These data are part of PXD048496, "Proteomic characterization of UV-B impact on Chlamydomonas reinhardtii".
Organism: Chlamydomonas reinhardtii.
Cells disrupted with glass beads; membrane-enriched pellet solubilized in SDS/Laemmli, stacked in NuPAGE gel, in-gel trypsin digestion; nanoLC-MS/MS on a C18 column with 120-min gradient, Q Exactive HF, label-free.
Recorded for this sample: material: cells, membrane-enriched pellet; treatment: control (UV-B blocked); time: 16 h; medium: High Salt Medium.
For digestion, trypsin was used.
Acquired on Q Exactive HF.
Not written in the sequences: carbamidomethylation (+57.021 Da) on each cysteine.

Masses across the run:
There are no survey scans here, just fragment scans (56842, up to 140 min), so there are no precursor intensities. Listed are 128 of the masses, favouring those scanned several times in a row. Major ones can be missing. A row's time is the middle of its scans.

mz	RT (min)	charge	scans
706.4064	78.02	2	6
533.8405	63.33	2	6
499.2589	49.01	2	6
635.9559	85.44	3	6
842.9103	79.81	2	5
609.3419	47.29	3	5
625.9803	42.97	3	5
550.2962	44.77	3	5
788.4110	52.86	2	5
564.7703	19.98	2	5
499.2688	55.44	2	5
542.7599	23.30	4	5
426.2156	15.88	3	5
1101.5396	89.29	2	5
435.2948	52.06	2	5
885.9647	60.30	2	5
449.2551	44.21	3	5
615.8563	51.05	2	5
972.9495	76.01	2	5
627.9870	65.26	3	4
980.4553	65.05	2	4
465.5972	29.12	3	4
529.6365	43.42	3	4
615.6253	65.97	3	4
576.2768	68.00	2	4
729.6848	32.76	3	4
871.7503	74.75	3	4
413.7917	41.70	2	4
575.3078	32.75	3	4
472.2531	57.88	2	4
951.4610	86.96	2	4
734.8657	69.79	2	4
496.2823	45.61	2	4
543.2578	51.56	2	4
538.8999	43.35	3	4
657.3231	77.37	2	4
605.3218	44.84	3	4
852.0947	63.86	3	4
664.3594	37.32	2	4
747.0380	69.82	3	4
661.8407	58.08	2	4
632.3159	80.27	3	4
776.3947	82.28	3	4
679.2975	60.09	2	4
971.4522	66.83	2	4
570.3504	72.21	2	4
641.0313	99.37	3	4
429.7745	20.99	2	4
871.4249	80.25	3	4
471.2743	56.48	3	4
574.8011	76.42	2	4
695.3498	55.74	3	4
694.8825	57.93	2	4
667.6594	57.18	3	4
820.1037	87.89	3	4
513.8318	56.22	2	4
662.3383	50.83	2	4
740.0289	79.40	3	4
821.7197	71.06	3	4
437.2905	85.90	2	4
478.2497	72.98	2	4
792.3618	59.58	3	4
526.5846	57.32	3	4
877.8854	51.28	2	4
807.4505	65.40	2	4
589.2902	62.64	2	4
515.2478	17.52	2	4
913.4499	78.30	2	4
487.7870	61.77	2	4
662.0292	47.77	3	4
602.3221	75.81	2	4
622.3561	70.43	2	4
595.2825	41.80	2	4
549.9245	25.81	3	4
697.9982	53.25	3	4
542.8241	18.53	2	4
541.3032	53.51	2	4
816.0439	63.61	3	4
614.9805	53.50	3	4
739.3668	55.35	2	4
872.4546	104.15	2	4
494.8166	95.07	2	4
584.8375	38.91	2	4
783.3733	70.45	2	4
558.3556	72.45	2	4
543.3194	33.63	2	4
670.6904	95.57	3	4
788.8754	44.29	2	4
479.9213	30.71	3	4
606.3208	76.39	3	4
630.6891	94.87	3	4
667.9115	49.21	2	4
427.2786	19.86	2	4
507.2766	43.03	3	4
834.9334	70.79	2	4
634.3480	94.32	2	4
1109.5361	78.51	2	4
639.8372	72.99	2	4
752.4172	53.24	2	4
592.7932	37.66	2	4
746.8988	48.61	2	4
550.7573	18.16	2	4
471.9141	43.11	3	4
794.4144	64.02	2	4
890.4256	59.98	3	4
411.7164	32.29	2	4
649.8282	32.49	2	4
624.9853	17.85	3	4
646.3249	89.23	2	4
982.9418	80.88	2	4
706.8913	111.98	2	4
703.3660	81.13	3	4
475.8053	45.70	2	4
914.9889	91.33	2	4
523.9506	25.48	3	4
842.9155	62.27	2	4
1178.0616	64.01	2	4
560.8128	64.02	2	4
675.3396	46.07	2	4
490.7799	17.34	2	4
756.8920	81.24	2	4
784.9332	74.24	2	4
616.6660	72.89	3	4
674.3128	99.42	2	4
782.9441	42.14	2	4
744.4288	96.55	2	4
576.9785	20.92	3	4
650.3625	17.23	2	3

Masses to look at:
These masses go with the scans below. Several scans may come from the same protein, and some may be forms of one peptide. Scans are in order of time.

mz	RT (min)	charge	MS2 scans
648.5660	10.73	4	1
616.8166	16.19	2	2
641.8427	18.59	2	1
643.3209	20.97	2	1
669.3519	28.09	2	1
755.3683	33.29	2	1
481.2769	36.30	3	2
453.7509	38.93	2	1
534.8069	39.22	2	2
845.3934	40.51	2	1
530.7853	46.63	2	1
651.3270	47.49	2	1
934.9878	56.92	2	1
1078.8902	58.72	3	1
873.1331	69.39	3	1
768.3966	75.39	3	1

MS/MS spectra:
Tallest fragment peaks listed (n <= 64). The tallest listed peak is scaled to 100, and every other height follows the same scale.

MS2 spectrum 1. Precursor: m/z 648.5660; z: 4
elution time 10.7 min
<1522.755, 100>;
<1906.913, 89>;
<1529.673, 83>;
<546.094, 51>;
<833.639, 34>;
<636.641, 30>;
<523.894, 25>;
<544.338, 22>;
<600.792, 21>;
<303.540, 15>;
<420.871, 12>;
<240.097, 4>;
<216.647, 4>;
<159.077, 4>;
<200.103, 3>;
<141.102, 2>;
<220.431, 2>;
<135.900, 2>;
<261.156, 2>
Ion assignments: 159.077 is b_2, 200.103 is internal-AQ, 600.792 is y_12^2+, 1522.755 is y_15, 1906.913 is y_19
Putative IDs:
  ASAQQQAPAESPPKPSTSGHGTDVSR: 0.60
Source protein: Uncharacterized protein (CHLRE_12g515600v5, A0A2K3D3T1), if the peptide is right

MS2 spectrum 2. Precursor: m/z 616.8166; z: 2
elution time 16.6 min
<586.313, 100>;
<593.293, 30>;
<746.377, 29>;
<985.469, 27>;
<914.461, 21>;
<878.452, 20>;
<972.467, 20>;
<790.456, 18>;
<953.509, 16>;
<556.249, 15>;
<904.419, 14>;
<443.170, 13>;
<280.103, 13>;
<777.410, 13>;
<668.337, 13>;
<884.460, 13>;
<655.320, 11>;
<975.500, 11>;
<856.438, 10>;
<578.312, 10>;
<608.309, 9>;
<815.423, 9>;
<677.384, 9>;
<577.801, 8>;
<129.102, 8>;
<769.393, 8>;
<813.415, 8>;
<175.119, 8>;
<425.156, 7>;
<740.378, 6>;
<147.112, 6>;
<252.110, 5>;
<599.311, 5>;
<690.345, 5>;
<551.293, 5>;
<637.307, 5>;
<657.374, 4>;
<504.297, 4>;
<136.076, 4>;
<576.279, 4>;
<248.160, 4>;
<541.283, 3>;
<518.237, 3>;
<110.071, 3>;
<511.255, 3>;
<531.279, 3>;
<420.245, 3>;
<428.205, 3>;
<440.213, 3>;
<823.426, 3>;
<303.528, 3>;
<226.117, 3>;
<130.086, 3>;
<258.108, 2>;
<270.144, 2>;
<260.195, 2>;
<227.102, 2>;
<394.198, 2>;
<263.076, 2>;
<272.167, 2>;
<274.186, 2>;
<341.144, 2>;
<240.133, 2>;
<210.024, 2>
Ion assignments: 110.071 is Imm-H, 129.102 is y_1-H2O, 130.086 is y_1-NH3, 136.076 is Imm-Y, 147.112 is y_1, 248.160 is y_2, 252.110 is a_2, 263.076 is b_2-NH3, 280.103 is b_2, 420.245 is y_4, 425.156 is b_3-H2O, 443.170 is b_3, 556.249 is b_4, 578.312 is y_6, 608.309 is prec-NH3^2+, 637.307 is b_5-H2O, 655.320 is b_5, 677.384 is y_7, 790.456 is y_8, 985.469 is b_9
Putative IDs:
  [+27.9949]-NHYLVSATATK: 0.85
Source protein: PsbP C-terminal domain-containing protein (CHLRE_03g198950v5, A8IXU9)

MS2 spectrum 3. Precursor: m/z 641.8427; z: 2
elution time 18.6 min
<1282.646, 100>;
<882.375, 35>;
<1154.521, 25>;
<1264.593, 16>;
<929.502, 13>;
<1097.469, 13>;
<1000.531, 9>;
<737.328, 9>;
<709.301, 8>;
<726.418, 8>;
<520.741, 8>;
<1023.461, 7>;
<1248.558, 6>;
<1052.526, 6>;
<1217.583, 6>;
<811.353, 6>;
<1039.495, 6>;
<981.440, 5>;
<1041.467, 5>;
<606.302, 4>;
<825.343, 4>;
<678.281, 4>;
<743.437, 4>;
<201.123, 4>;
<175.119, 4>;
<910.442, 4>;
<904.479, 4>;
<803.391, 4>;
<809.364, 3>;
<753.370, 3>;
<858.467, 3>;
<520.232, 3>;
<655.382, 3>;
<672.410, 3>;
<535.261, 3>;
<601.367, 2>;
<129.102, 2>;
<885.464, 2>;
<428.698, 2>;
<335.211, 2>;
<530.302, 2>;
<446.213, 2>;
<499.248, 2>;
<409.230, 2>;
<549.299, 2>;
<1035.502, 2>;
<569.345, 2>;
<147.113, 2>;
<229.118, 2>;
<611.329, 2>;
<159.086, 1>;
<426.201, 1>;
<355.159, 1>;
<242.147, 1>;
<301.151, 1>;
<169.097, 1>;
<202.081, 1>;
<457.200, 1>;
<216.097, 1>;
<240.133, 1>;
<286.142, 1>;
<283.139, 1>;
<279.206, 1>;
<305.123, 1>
Ion assignments: 129.102 is y_1-H2O, 147.113 is y_1, 201.123 is y_2-NH3, 283.139 is b_4, 549.299 is y_13^2+, 601.367 is y_7, 655.382 is y_8-NH3, 672.410 is y_8, 726.418 is y_9-NH3, 743.437 is y_9, 858.467 is y_10, 929.502 is y_11, 1000.531 is y_12
Putative IDs:
  GGAPAADAAAVAAAAK: 0.90
Source protein: Uncharacterized protein (CHLRE_08g366150v5, A0A2K3DGW4)

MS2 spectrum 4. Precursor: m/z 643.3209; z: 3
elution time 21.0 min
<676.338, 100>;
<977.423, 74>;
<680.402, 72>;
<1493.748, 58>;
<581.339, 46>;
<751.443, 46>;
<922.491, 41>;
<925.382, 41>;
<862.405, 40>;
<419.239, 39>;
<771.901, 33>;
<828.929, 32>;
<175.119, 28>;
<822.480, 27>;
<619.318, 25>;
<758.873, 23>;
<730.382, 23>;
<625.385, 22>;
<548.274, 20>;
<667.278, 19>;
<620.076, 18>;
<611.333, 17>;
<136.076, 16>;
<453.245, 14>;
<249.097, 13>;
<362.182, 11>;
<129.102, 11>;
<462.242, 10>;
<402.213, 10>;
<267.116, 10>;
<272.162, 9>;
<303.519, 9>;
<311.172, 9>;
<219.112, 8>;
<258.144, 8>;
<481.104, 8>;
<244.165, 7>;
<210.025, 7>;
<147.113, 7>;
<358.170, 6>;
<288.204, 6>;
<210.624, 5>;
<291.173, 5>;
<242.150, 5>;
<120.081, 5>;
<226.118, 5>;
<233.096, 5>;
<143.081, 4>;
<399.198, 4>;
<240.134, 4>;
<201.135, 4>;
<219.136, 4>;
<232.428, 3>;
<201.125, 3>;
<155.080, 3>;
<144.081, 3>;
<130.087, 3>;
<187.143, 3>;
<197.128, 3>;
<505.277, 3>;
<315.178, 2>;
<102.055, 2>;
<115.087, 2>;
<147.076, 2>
Ion assignments: 102.055 is Imm-E, 115.087 is internal-AA-CO, 120.081 is Imm-F, 143.081 is internal-AA, 175.119 is y_1, 240.134 is internal-PAA, 242.150 is internal-AAV, 291.173 is b_7^2+, 311.172 is internal-PAAA, 402.213 is y_3-NH3, 419.239 is y_3, 453.245 is internal-PAAAAA, 548.274 is y_4, 581.339 is b_7, 619.318 is y_5, 676.338 is y_6, 680.402 is b_8, 751.443 is b_9, 822.480 is b_10, 862.405 is y_8, 977.423 is y_9
Putative IDs:
  KPAAAAAVAAEDDAGAEPFR: 0.99
Source protein: Uncharacterized protein (CHLRE_08g366150v5, A0A2K3DGW4)

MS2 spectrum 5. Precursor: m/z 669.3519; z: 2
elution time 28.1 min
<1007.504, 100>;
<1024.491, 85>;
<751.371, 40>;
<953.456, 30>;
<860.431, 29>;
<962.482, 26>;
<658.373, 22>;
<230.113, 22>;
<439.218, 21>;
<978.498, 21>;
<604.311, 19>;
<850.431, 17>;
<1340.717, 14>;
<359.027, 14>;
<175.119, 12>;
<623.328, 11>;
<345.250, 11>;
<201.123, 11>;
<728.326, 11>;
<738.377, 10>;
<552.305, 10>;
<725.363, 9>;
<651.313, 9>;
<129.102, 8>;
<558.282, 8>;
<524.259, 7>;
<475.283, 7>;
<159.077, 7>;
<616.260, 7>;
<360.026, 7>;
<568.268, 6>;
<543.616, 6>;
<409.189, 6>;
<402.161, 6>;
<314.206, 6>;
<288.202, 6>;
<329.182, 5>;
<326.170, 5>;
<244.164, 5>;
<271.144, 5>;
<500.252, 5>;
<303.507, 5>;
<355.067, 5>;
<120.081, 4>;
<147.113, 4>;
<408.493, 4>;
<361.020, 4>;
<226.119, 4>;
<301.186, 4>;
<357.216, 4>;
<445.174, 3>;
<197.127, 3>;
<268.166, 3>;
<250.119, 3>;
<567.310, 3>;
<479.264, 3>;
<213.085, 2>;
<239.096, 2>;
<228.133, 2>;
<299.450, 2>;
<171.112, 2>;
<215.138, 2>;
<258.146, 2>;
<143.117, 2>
Ion assignments: 129.102 is y_1-H2O, 147.113 is y_1, 201.123 is b_2, 258.146 is y_2-H2O, 314.206 is b_3, 402.161 is internal-ATND, 439.218 is y_3, 552.305 is y_4, 738.377 is y_6, 953.456 is y_8, 1024.491 is y_9
Putative IDs:
  SLIATNDALYEK: 0.99
Source protein: Inositol-1-monophosphatase (CHLRE_02g085900v5, A8I8K4)
Likely co-fragmented peptide: SAAVFSDSPVEVK/2 at m/z 668.35, with 159.077 is b_2, 230.113 is b_3, 329.182 is b_4, 658.373 is y_6, 860.431 is y_8, 1007.504 is y_9

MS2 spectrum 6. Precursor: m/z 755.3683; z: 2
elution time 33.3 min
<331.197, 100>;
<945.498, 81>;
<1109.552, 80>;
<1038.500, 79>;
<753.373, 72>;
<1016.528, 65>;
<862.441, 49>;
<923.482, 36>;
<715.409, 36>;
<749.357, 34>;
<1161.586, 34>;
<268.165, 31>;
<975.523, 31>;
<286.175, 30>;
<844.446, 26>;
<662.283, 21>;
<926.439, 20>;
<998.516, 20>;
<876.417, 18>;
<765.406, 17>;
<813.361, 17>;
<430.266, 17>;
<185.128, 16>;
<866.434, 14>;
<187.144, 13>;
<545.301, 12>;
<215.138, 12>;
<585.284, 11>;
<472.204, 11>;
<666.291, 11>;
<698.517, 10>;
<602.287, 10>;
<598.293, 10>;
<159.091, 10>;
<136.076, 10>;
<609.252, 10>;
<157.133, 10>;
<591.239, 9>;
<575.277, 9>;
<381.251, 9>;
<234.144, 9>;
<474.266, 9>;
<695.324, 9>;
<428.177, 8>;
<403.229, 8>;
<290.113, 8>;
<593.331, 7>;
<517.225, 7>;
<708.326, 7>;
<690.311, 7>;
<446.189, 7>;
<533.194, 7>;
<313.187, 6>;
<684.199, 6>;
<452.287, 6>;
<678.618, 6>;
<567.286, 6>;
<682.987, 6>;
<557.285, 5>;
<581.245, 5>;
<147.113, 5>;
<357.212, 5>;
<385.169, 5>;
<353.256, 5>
Ion assignments: 136.076 is Imm-Y, 147.113 is y_1, 159.091 is Imm-W, 290.113 is b_3-H2O, 313.187 is internal-GLAA, 403.229 is y_4, 474.266 is y_5, 545.301 is y_6, 666.291 is b_6, 715.409 is y_8, 844.446 is y_9, 945.498 is y_10, 998.516 is y_11-H2O, 1016.528 is y_11
Putative IDs:
  GSYWATEGLAANAAK: 0.99
Source protein: Hydroxyproline-rich cell wall protein (CHLRE_16g693500v5, A0A2K3CSG2)

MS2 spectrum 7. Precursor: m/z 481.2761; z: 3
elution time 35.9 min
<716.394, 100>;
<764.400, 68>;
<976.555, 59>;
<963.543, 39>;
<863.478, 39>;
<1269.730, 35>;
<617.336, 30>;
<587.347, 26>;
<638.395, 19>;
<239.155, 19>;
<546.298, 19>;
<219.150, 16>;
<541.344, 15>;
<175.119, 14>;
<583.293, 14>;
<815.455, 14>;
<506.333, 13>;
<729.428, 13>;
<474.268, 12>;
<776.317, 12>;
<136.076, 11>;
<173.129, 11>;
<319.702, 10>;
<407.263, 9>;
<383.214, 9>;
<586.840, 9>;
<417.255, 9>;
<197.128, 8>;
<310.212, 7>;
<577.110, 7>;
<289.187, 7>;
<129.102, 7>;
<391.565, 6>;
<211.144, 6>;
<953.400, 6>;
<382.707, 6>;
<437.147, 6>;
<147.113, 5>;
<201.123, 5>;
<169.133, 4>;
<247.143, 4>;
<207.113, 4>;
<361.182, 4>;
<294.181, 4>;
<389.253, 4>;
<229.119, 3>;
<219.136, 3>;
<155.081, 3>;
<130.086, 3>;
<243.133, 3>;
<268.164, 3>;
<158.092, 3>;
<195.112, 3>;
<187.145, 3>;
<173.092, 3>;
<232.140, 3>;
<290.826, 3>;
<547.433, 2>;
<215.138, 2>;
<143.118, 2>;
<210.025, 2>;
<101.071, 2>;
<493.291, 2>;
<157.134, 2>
Ion assignments: 155.081 is b_2-H2O, 158.092 is y_1-NH3, 173.092 is b_2, 175.119 is y_1, 294.181 is internal-PPV, 310.212 is internal-PVL, 382.707 is y_6^2+, 391.565 is y_10^3+, 407.263 is internal-PPVL, 417.255 is y_3, 506.333 is internal-PPVLV, 546.298 is y_4, 586.840 is y_10^2+, 617.336 is y_5, 764.400 is y_6, 863.478 is y_7, 976.555 is y_8, 1269.730 is y_11
Putative IDs:
  TAPPVLVFAENKR: 0.99
Source protein: RNA helicase (CHLRE_07g334200v5, A0A2K3DK31)

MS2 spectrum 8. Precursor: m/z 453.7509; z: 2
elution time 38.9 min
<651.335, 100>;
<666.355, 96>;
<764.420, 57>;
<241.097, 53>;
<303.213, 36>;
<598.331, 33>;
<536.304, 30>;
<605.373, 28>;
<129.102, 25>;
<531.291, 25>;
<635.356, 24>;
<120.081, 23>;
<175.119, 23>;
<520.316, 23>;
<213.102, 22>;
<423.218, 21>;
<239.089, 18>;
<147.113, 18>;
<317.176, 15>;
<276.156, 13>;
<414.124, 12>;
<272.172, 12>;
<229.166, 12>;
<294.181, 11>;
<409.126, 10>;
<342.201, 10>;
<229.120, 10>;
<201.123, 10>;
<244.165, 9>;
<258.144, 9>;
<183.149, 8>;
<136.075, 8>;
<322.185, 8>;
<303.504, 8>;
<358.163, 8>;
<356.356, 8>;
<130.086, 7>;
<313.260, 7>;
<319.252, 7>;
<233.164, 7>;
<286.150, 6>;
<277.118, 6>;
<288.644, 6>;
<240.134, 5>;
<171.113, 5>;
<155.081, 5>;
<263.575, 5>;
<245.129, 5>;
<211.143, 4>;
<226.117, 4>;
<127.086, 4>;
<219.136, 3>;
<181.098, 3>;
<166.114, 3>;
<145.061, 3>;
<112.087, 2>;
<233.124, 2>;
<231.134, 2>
Ion assignments: 120.081 is Imm-F, 129.102 is y_1-H2O, 130.086 is y_1-NH3, 147.113 is y_1, 258.144 is y_2-H2O, 276.156 is y_2, 342.201 is internal-LDL, 423.218 is y_3, 536.304 is y_4, 651.335 is y_5, 764.420 is y_6
Putative IDs:
  AALDLFEK: 0.99
Source protein: MEKHLA domain-containing protein (CHLRE_03g186000v5, A0A2K3DY23)

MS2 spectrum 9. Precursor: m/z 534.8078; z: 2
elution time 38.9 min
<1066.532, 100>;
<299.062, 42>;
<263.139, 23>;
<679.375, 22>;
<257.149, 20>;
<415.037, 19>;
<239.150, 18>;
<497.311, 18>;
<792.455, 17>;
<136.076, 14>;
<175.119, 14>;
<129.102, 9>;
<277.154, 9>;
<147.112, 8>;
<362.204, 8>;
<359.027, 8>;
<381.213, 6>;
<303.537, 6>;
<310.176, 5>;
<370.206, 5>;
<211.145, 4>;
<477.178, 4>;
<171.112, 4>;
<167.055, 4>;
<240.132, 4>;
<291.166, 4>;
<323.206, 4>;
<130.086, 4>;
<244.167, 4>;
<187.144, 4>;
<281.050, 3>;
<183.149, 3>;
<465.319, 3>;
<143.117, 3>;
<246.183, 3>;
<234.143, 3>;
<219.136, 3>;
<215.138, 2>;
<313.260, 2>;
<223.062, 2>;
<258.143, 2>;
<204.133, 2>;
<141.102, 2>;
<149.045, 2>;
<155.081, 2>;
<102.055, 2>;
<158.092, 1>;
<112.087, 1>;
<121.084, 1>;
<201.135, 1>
Ion assignments: 129.102 is y_1-H2O, 130.086 is y_1-NH3, 136.076 is Imm-Y, 147.112 is y_1, 277.154 is b_2, 310.176 is y_2, 381.213 is y_3, 679.375 is y_6, 792.455 is y_7
Putative IDs:
  LYILNAAYK: 0.99
Source protein: PsbP C-terminal domain-containing protein (CHLRE_16g678851v5, A0A2K3CV74)

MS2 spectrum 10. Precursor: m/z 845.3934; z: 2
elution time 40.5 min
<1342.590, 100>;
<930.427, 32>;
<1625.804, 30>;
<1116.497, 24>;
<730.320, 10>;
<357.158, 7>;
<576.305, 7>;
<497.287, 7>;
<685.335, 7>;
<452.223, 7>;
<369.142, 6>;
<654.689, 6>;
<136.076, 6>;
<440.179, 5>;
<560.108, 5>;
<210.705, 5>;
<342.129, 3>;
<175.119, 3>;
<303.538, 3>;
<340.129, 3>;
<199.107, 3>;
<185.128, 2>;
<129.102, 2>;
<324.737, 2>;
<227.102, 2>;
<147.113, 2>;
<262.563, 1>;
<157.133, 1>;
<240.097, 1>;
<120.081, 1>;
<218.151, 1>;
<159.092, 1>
Ion assignments: 136.076 is Imm-Y, 157.133 is a_2, 175.119 is y_1, 185.128 is b_2, 199.107 is internal-PE-CO, 227.102 is internal-PE, 342.129 is internal-PED, 452.223 is y_3, 730.320 is y_5, 930.427 is y_7, 1116.497 is y_9, 1342.590 is y_11
Putative IDs:
  ALYPEDASIYDNYR: 0.99
Source protein: Uncharacterized protein (CHLRE_17g708750v5, A0A2K3CPG2)

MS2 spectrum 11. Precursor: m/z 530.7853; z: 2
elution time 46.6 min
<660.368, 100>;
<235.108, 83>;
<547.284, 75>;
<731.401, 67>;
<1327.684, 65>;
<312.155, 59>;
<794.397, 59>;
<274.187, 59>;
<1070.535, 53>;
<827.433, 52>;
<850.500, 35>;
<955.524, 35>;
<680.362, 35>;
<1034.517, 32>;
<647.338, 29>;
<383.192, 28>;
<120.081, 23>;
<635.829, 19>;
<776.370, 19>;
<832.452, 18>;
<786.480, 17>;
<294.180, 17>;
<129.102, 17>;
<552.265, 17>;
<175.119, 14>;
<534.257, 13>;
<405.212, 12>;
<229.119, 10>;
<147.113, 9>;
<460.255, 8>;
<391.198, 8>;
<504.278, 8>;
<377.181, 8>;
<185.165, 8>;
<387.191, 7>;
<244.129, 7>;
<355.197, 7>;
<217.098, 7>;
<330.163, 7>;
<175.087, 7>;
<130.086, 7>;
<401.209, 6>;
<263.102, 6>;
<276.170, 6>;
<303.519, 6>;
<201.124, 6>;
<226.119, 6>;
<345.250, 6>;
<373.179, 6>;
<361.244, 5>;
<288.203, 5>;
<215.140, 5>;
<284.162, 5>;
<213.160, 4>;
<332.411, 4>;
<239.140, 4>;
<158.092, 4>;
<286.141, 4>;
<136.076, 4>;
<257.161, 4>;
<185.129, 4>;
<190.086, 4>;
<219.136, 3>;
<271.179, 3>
Ion assignments: 158.092 is y_1-NH3, 175.119 is y_1, 201.124 is a_2, 229.119 is b_2, 257.161 is y_2-NH3, 274.187 is y_2, 286.141 is internal-ADV, 312.155 is b_3-H2O, 330.163 is b_3, 383.192 is b_4-H2O, 387.191 is internal-ISAD, 401.209 is b_4, 460.255 is y_4, 547.284 is y_5, 660.368 is y_6, 731.401 is y_7, 832.452 is y_8
Putative IDs:
  [+27.9949]-SLTAISADVR: 0.85
Source protein: Acetyltransferase component of pyruvate dehydrogenase complex (CHLRE_09g386735v5, A0A2K3DCF4)

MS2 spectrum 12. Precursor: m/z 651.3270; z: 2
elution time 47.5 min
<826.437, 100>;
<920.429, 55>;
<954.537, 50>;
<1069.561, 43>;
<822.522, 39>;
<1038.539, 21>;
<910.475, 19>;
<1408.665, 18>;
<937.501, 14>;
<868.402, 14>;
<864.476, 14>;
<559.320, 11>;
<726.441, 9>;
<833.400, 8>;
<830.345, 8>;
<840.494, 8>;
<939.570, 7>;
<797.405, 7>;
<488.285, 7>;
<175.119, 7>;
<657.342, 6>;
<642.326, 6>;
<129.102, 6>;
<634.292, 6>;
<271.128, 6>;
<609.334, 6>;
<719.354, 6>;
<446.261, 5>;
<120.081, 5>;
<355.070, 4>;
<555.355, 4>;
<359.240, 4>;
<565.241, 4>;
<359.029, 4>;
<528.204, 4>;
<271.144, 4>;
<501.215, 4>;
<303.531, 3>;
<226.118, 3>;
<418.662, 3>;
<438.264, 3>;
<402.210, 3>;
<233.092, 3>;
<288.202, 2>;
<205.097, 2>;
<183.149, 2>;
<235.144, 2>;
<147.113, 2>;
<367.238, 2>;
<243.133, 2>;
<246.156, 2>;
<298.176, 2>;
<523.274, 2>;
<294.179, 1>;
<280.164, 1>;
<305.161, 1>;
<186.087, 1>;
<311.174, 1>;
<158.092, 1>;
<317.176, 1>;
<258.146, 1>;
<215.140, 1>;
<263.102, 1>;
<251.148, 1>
Ion assignments: none
Putative IDs: unassigned

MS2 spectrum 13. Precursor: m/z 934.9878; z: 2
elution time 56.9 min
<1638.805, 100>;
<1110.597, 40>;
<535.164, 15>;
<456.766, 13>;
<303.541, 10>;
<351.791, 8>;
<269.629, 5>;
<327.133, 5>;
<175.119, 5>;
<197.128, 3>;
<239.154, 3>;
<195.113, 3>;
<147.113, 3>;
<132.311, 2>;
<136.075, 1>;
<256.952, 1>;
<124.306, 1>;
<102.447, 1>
Ion assignments: none
Putative IDs: unassigned

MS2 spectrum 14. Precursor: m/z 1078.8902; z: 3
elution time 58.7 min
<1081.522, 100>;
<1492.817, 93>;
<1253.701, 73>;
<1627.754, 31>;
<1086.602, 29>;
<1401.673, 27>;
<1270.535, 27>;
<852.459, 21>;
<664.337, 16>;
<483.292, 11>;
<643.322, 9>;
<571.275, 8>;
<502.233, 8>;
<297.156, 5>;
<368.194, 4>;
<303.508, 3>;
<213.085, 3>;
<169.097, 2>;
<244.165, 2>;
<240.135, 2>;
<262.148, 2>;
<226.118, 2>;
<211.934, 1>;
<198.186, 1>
Ion assignments: 169.097 is internal-PA, 213.085 is b_2-H2O, 226.118 is internal-PQ, 240.135 is internal-AAP, 244.165 is y_2, 297.156 is internal-APQ, 368.194 is internal-APQA, 483.292 is y_5, 1253.701 is y_13, 1401.673 is b_14, 1492.817 is y_16
Putative IDs:
  ETVPAFADFTPGAPQAAAPAAPAPTPAHVPAAPK: 0.60
Source protein: Acetyltransferase component of pyruvate dehydrogenase complex (CHLRE_09g386735v5, A0A2K3DCF4), if the peptide is right

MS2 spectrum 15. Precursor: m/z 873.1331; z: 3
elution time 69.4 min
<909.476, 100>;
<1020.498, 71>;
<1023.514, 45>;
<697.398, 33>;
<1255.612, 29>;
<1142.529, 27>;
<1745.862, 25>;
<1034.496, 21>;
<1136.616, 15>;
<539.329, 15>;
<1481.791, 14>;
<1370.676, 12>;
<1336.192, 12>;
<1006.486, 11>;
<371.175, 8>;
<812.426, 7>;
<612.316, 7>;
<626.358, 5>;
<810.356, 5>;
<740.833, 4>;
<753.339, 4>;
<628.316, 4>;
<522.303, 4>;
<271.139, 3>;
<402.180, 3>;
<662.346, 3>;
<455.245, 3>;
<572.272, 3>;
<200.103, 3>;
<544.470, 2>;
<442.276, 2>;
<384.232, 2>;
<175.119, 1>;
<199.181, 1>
Ion assignments: 175.119 is y_1, 200.103 is b_2, 271.139 is b_3, 442.276 is y_4, 455.245 is y_9^2+, 522.303 is y_5-NH3, 539.329 is y_5, 626.358 is y_6, 628.316 is b_12^2+, 697.398 is y_7, 753.339 is b_8-NH3, 812.426 is y_8, 909.476 is y_9, 1006.486 is y_10-NH3, 1023.514 is y_10, 1136.616 is y_11, 1142.529 is b_11, 1255.612 is b_12, 1481.791 is b_14
Putative IDs:
  AQALADEAKEDLLLINPDASPPVAR: 0.99
Source protein: Translation initiation factor IF-3 (CHLRE_01g001550v5, A0A2K3E4Q0)

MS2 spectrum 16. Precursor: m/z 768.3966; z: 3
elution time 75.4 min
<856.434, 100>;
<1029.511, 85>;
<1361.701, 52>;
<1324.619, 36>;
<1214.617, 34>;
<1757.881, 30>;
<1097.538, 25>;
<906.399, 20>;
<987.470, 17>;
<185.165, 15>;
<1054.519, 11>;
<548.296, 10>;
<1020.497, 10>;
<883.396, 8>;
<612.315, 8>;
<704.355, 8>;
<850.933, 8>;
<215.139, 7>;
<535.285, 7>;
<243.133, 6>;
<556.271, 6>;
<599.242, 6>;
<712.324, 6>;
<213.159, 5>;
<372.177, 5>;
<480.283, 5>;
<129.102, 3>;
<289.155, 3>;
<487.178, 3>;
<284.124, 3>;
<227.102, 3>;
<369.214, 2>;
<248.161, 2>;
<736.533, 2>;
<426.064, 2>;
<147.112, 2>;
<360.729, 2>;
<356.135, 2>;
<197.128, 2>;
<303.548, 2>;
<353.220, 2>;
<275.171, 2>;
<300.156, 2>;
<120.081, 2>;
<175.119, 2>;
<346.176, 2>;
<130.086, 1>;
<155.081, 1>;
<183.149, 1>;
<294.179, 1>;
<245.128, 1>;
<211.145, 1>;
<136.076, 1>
Ion assignments: 120.081 is Imm-F, 129.102 is y_1-H2O, 130.086 is y_1-NH3, 147.112 is y_1, 155.081 is internal-GP, 183.149 is internal-PL-CO, 185.165 is a_2, 211.145 is internal-PL, 213.159 is b_2, 215.139 is internal-IE-CO, 227.102 is internal-PE, 243.133 is internal-IE, 284.124 is internal-GPE, 300.156 is internal-IEG, 704.355 is y_6, 850.933 is y_15^2+, 856.434 is b_16-NH3^2+, 1020.497 is b_19-H2O^2+, 1029.511 is y_9, 1214.617 is y_11, 1361.701 is y_12, 1757.881 is y_16
Putative IDs:
  VIEGFGPELFGKPLDEDDVVK: 0.90
Source protein: PsbP C-terminal domain-containing protein (CHLRE_03g198950v5, A8IXU9)

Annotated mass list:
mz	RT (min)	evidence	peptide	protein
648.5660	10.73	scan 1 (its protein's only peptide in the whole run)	ASAQQQAPAESPPKPSTSGHGTDVSR (uncertain)	Uncharacterized protein (A0A2K3D3T1), if the peptide is right (rests on one peptide)
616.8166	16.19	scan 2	[+27.9949]-NHYLVSATATK	PsbP C-terminal domain-containing protein (A8IXU9)
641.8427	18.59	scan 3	GGAPAADAAAVAAAAK	Uncharacterized protein (A0A2K3DGW4)
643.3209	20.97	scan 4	KPAAAAAVAAEDDAGAEPFR	Uncharacterized protein (A0A2K3DGW4)
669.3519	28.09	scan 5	SLIATNDALYEK	Inositol-1-monophosphatase (A8I8K4)
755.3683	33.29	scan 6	GSYWATEGLAANAAK	Hydroxyproline-rich cell wall protein (A0A2K3CSG2)
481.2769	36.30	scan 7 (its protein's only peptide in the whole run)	TAPPVLVFAENKR	RNA helicase (A0A2K3DK31) (rests on one peptide)
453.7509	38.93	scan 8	AALDLFEK	MEKHLA domain-containing protein (A0A2K3DY23)
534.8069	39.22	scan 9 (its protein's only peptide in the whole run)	LYILNAAYK	PsbP C-terminal domain-containing protein (A0A2K3CV74) (rests on one peptide)
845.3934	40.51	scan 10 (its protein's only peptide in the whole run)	ALYPEDASIYDNYR	Uncharacterized protein (A0A2K3CPG2) (rests on one peptide)
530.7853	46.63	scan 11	[+27.9949]-SLTAISADVR	Acetyltransferase component of pyruvate dehydrogenase complex (A0A2K3DCF4)
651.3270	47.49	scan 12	unlabelled	-
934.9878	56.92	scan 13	unlabelled	-
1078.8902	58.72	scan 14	ETVPAFADFTPGAPQAAAPAAPAPTPAHVPAAPK (uncertain)	Acetyltransferase component of pyruvate dehydrogenase complex (A0A2K3DCF4), if the peptide is right
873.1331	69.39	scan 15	AQALADEAKEDLLLINPDASPPVAR	Translation initiation factor IF-3 (A0A2K3E4Q0)
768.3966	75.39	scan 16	VIEGFGPELFGKPLDEDDVVK	PsbP C-terminal domain-containing protein (A8IXU9)

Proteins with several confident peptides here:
- Scans 2 and 16: 2 peptides of PsbP C-terminal domain-containing protein (CHLRE_03g198950v5, A8IXU9). These scans cover residues 179-199 and 217-227 of its 262 residues.
- Scans 3 and 4: 2 peptides of Uncharacterized protein (CHLRE_08g366150v5, A0A2K3DGW4). These scans cover residues 158-173 and 891-910 of its 1770 residues.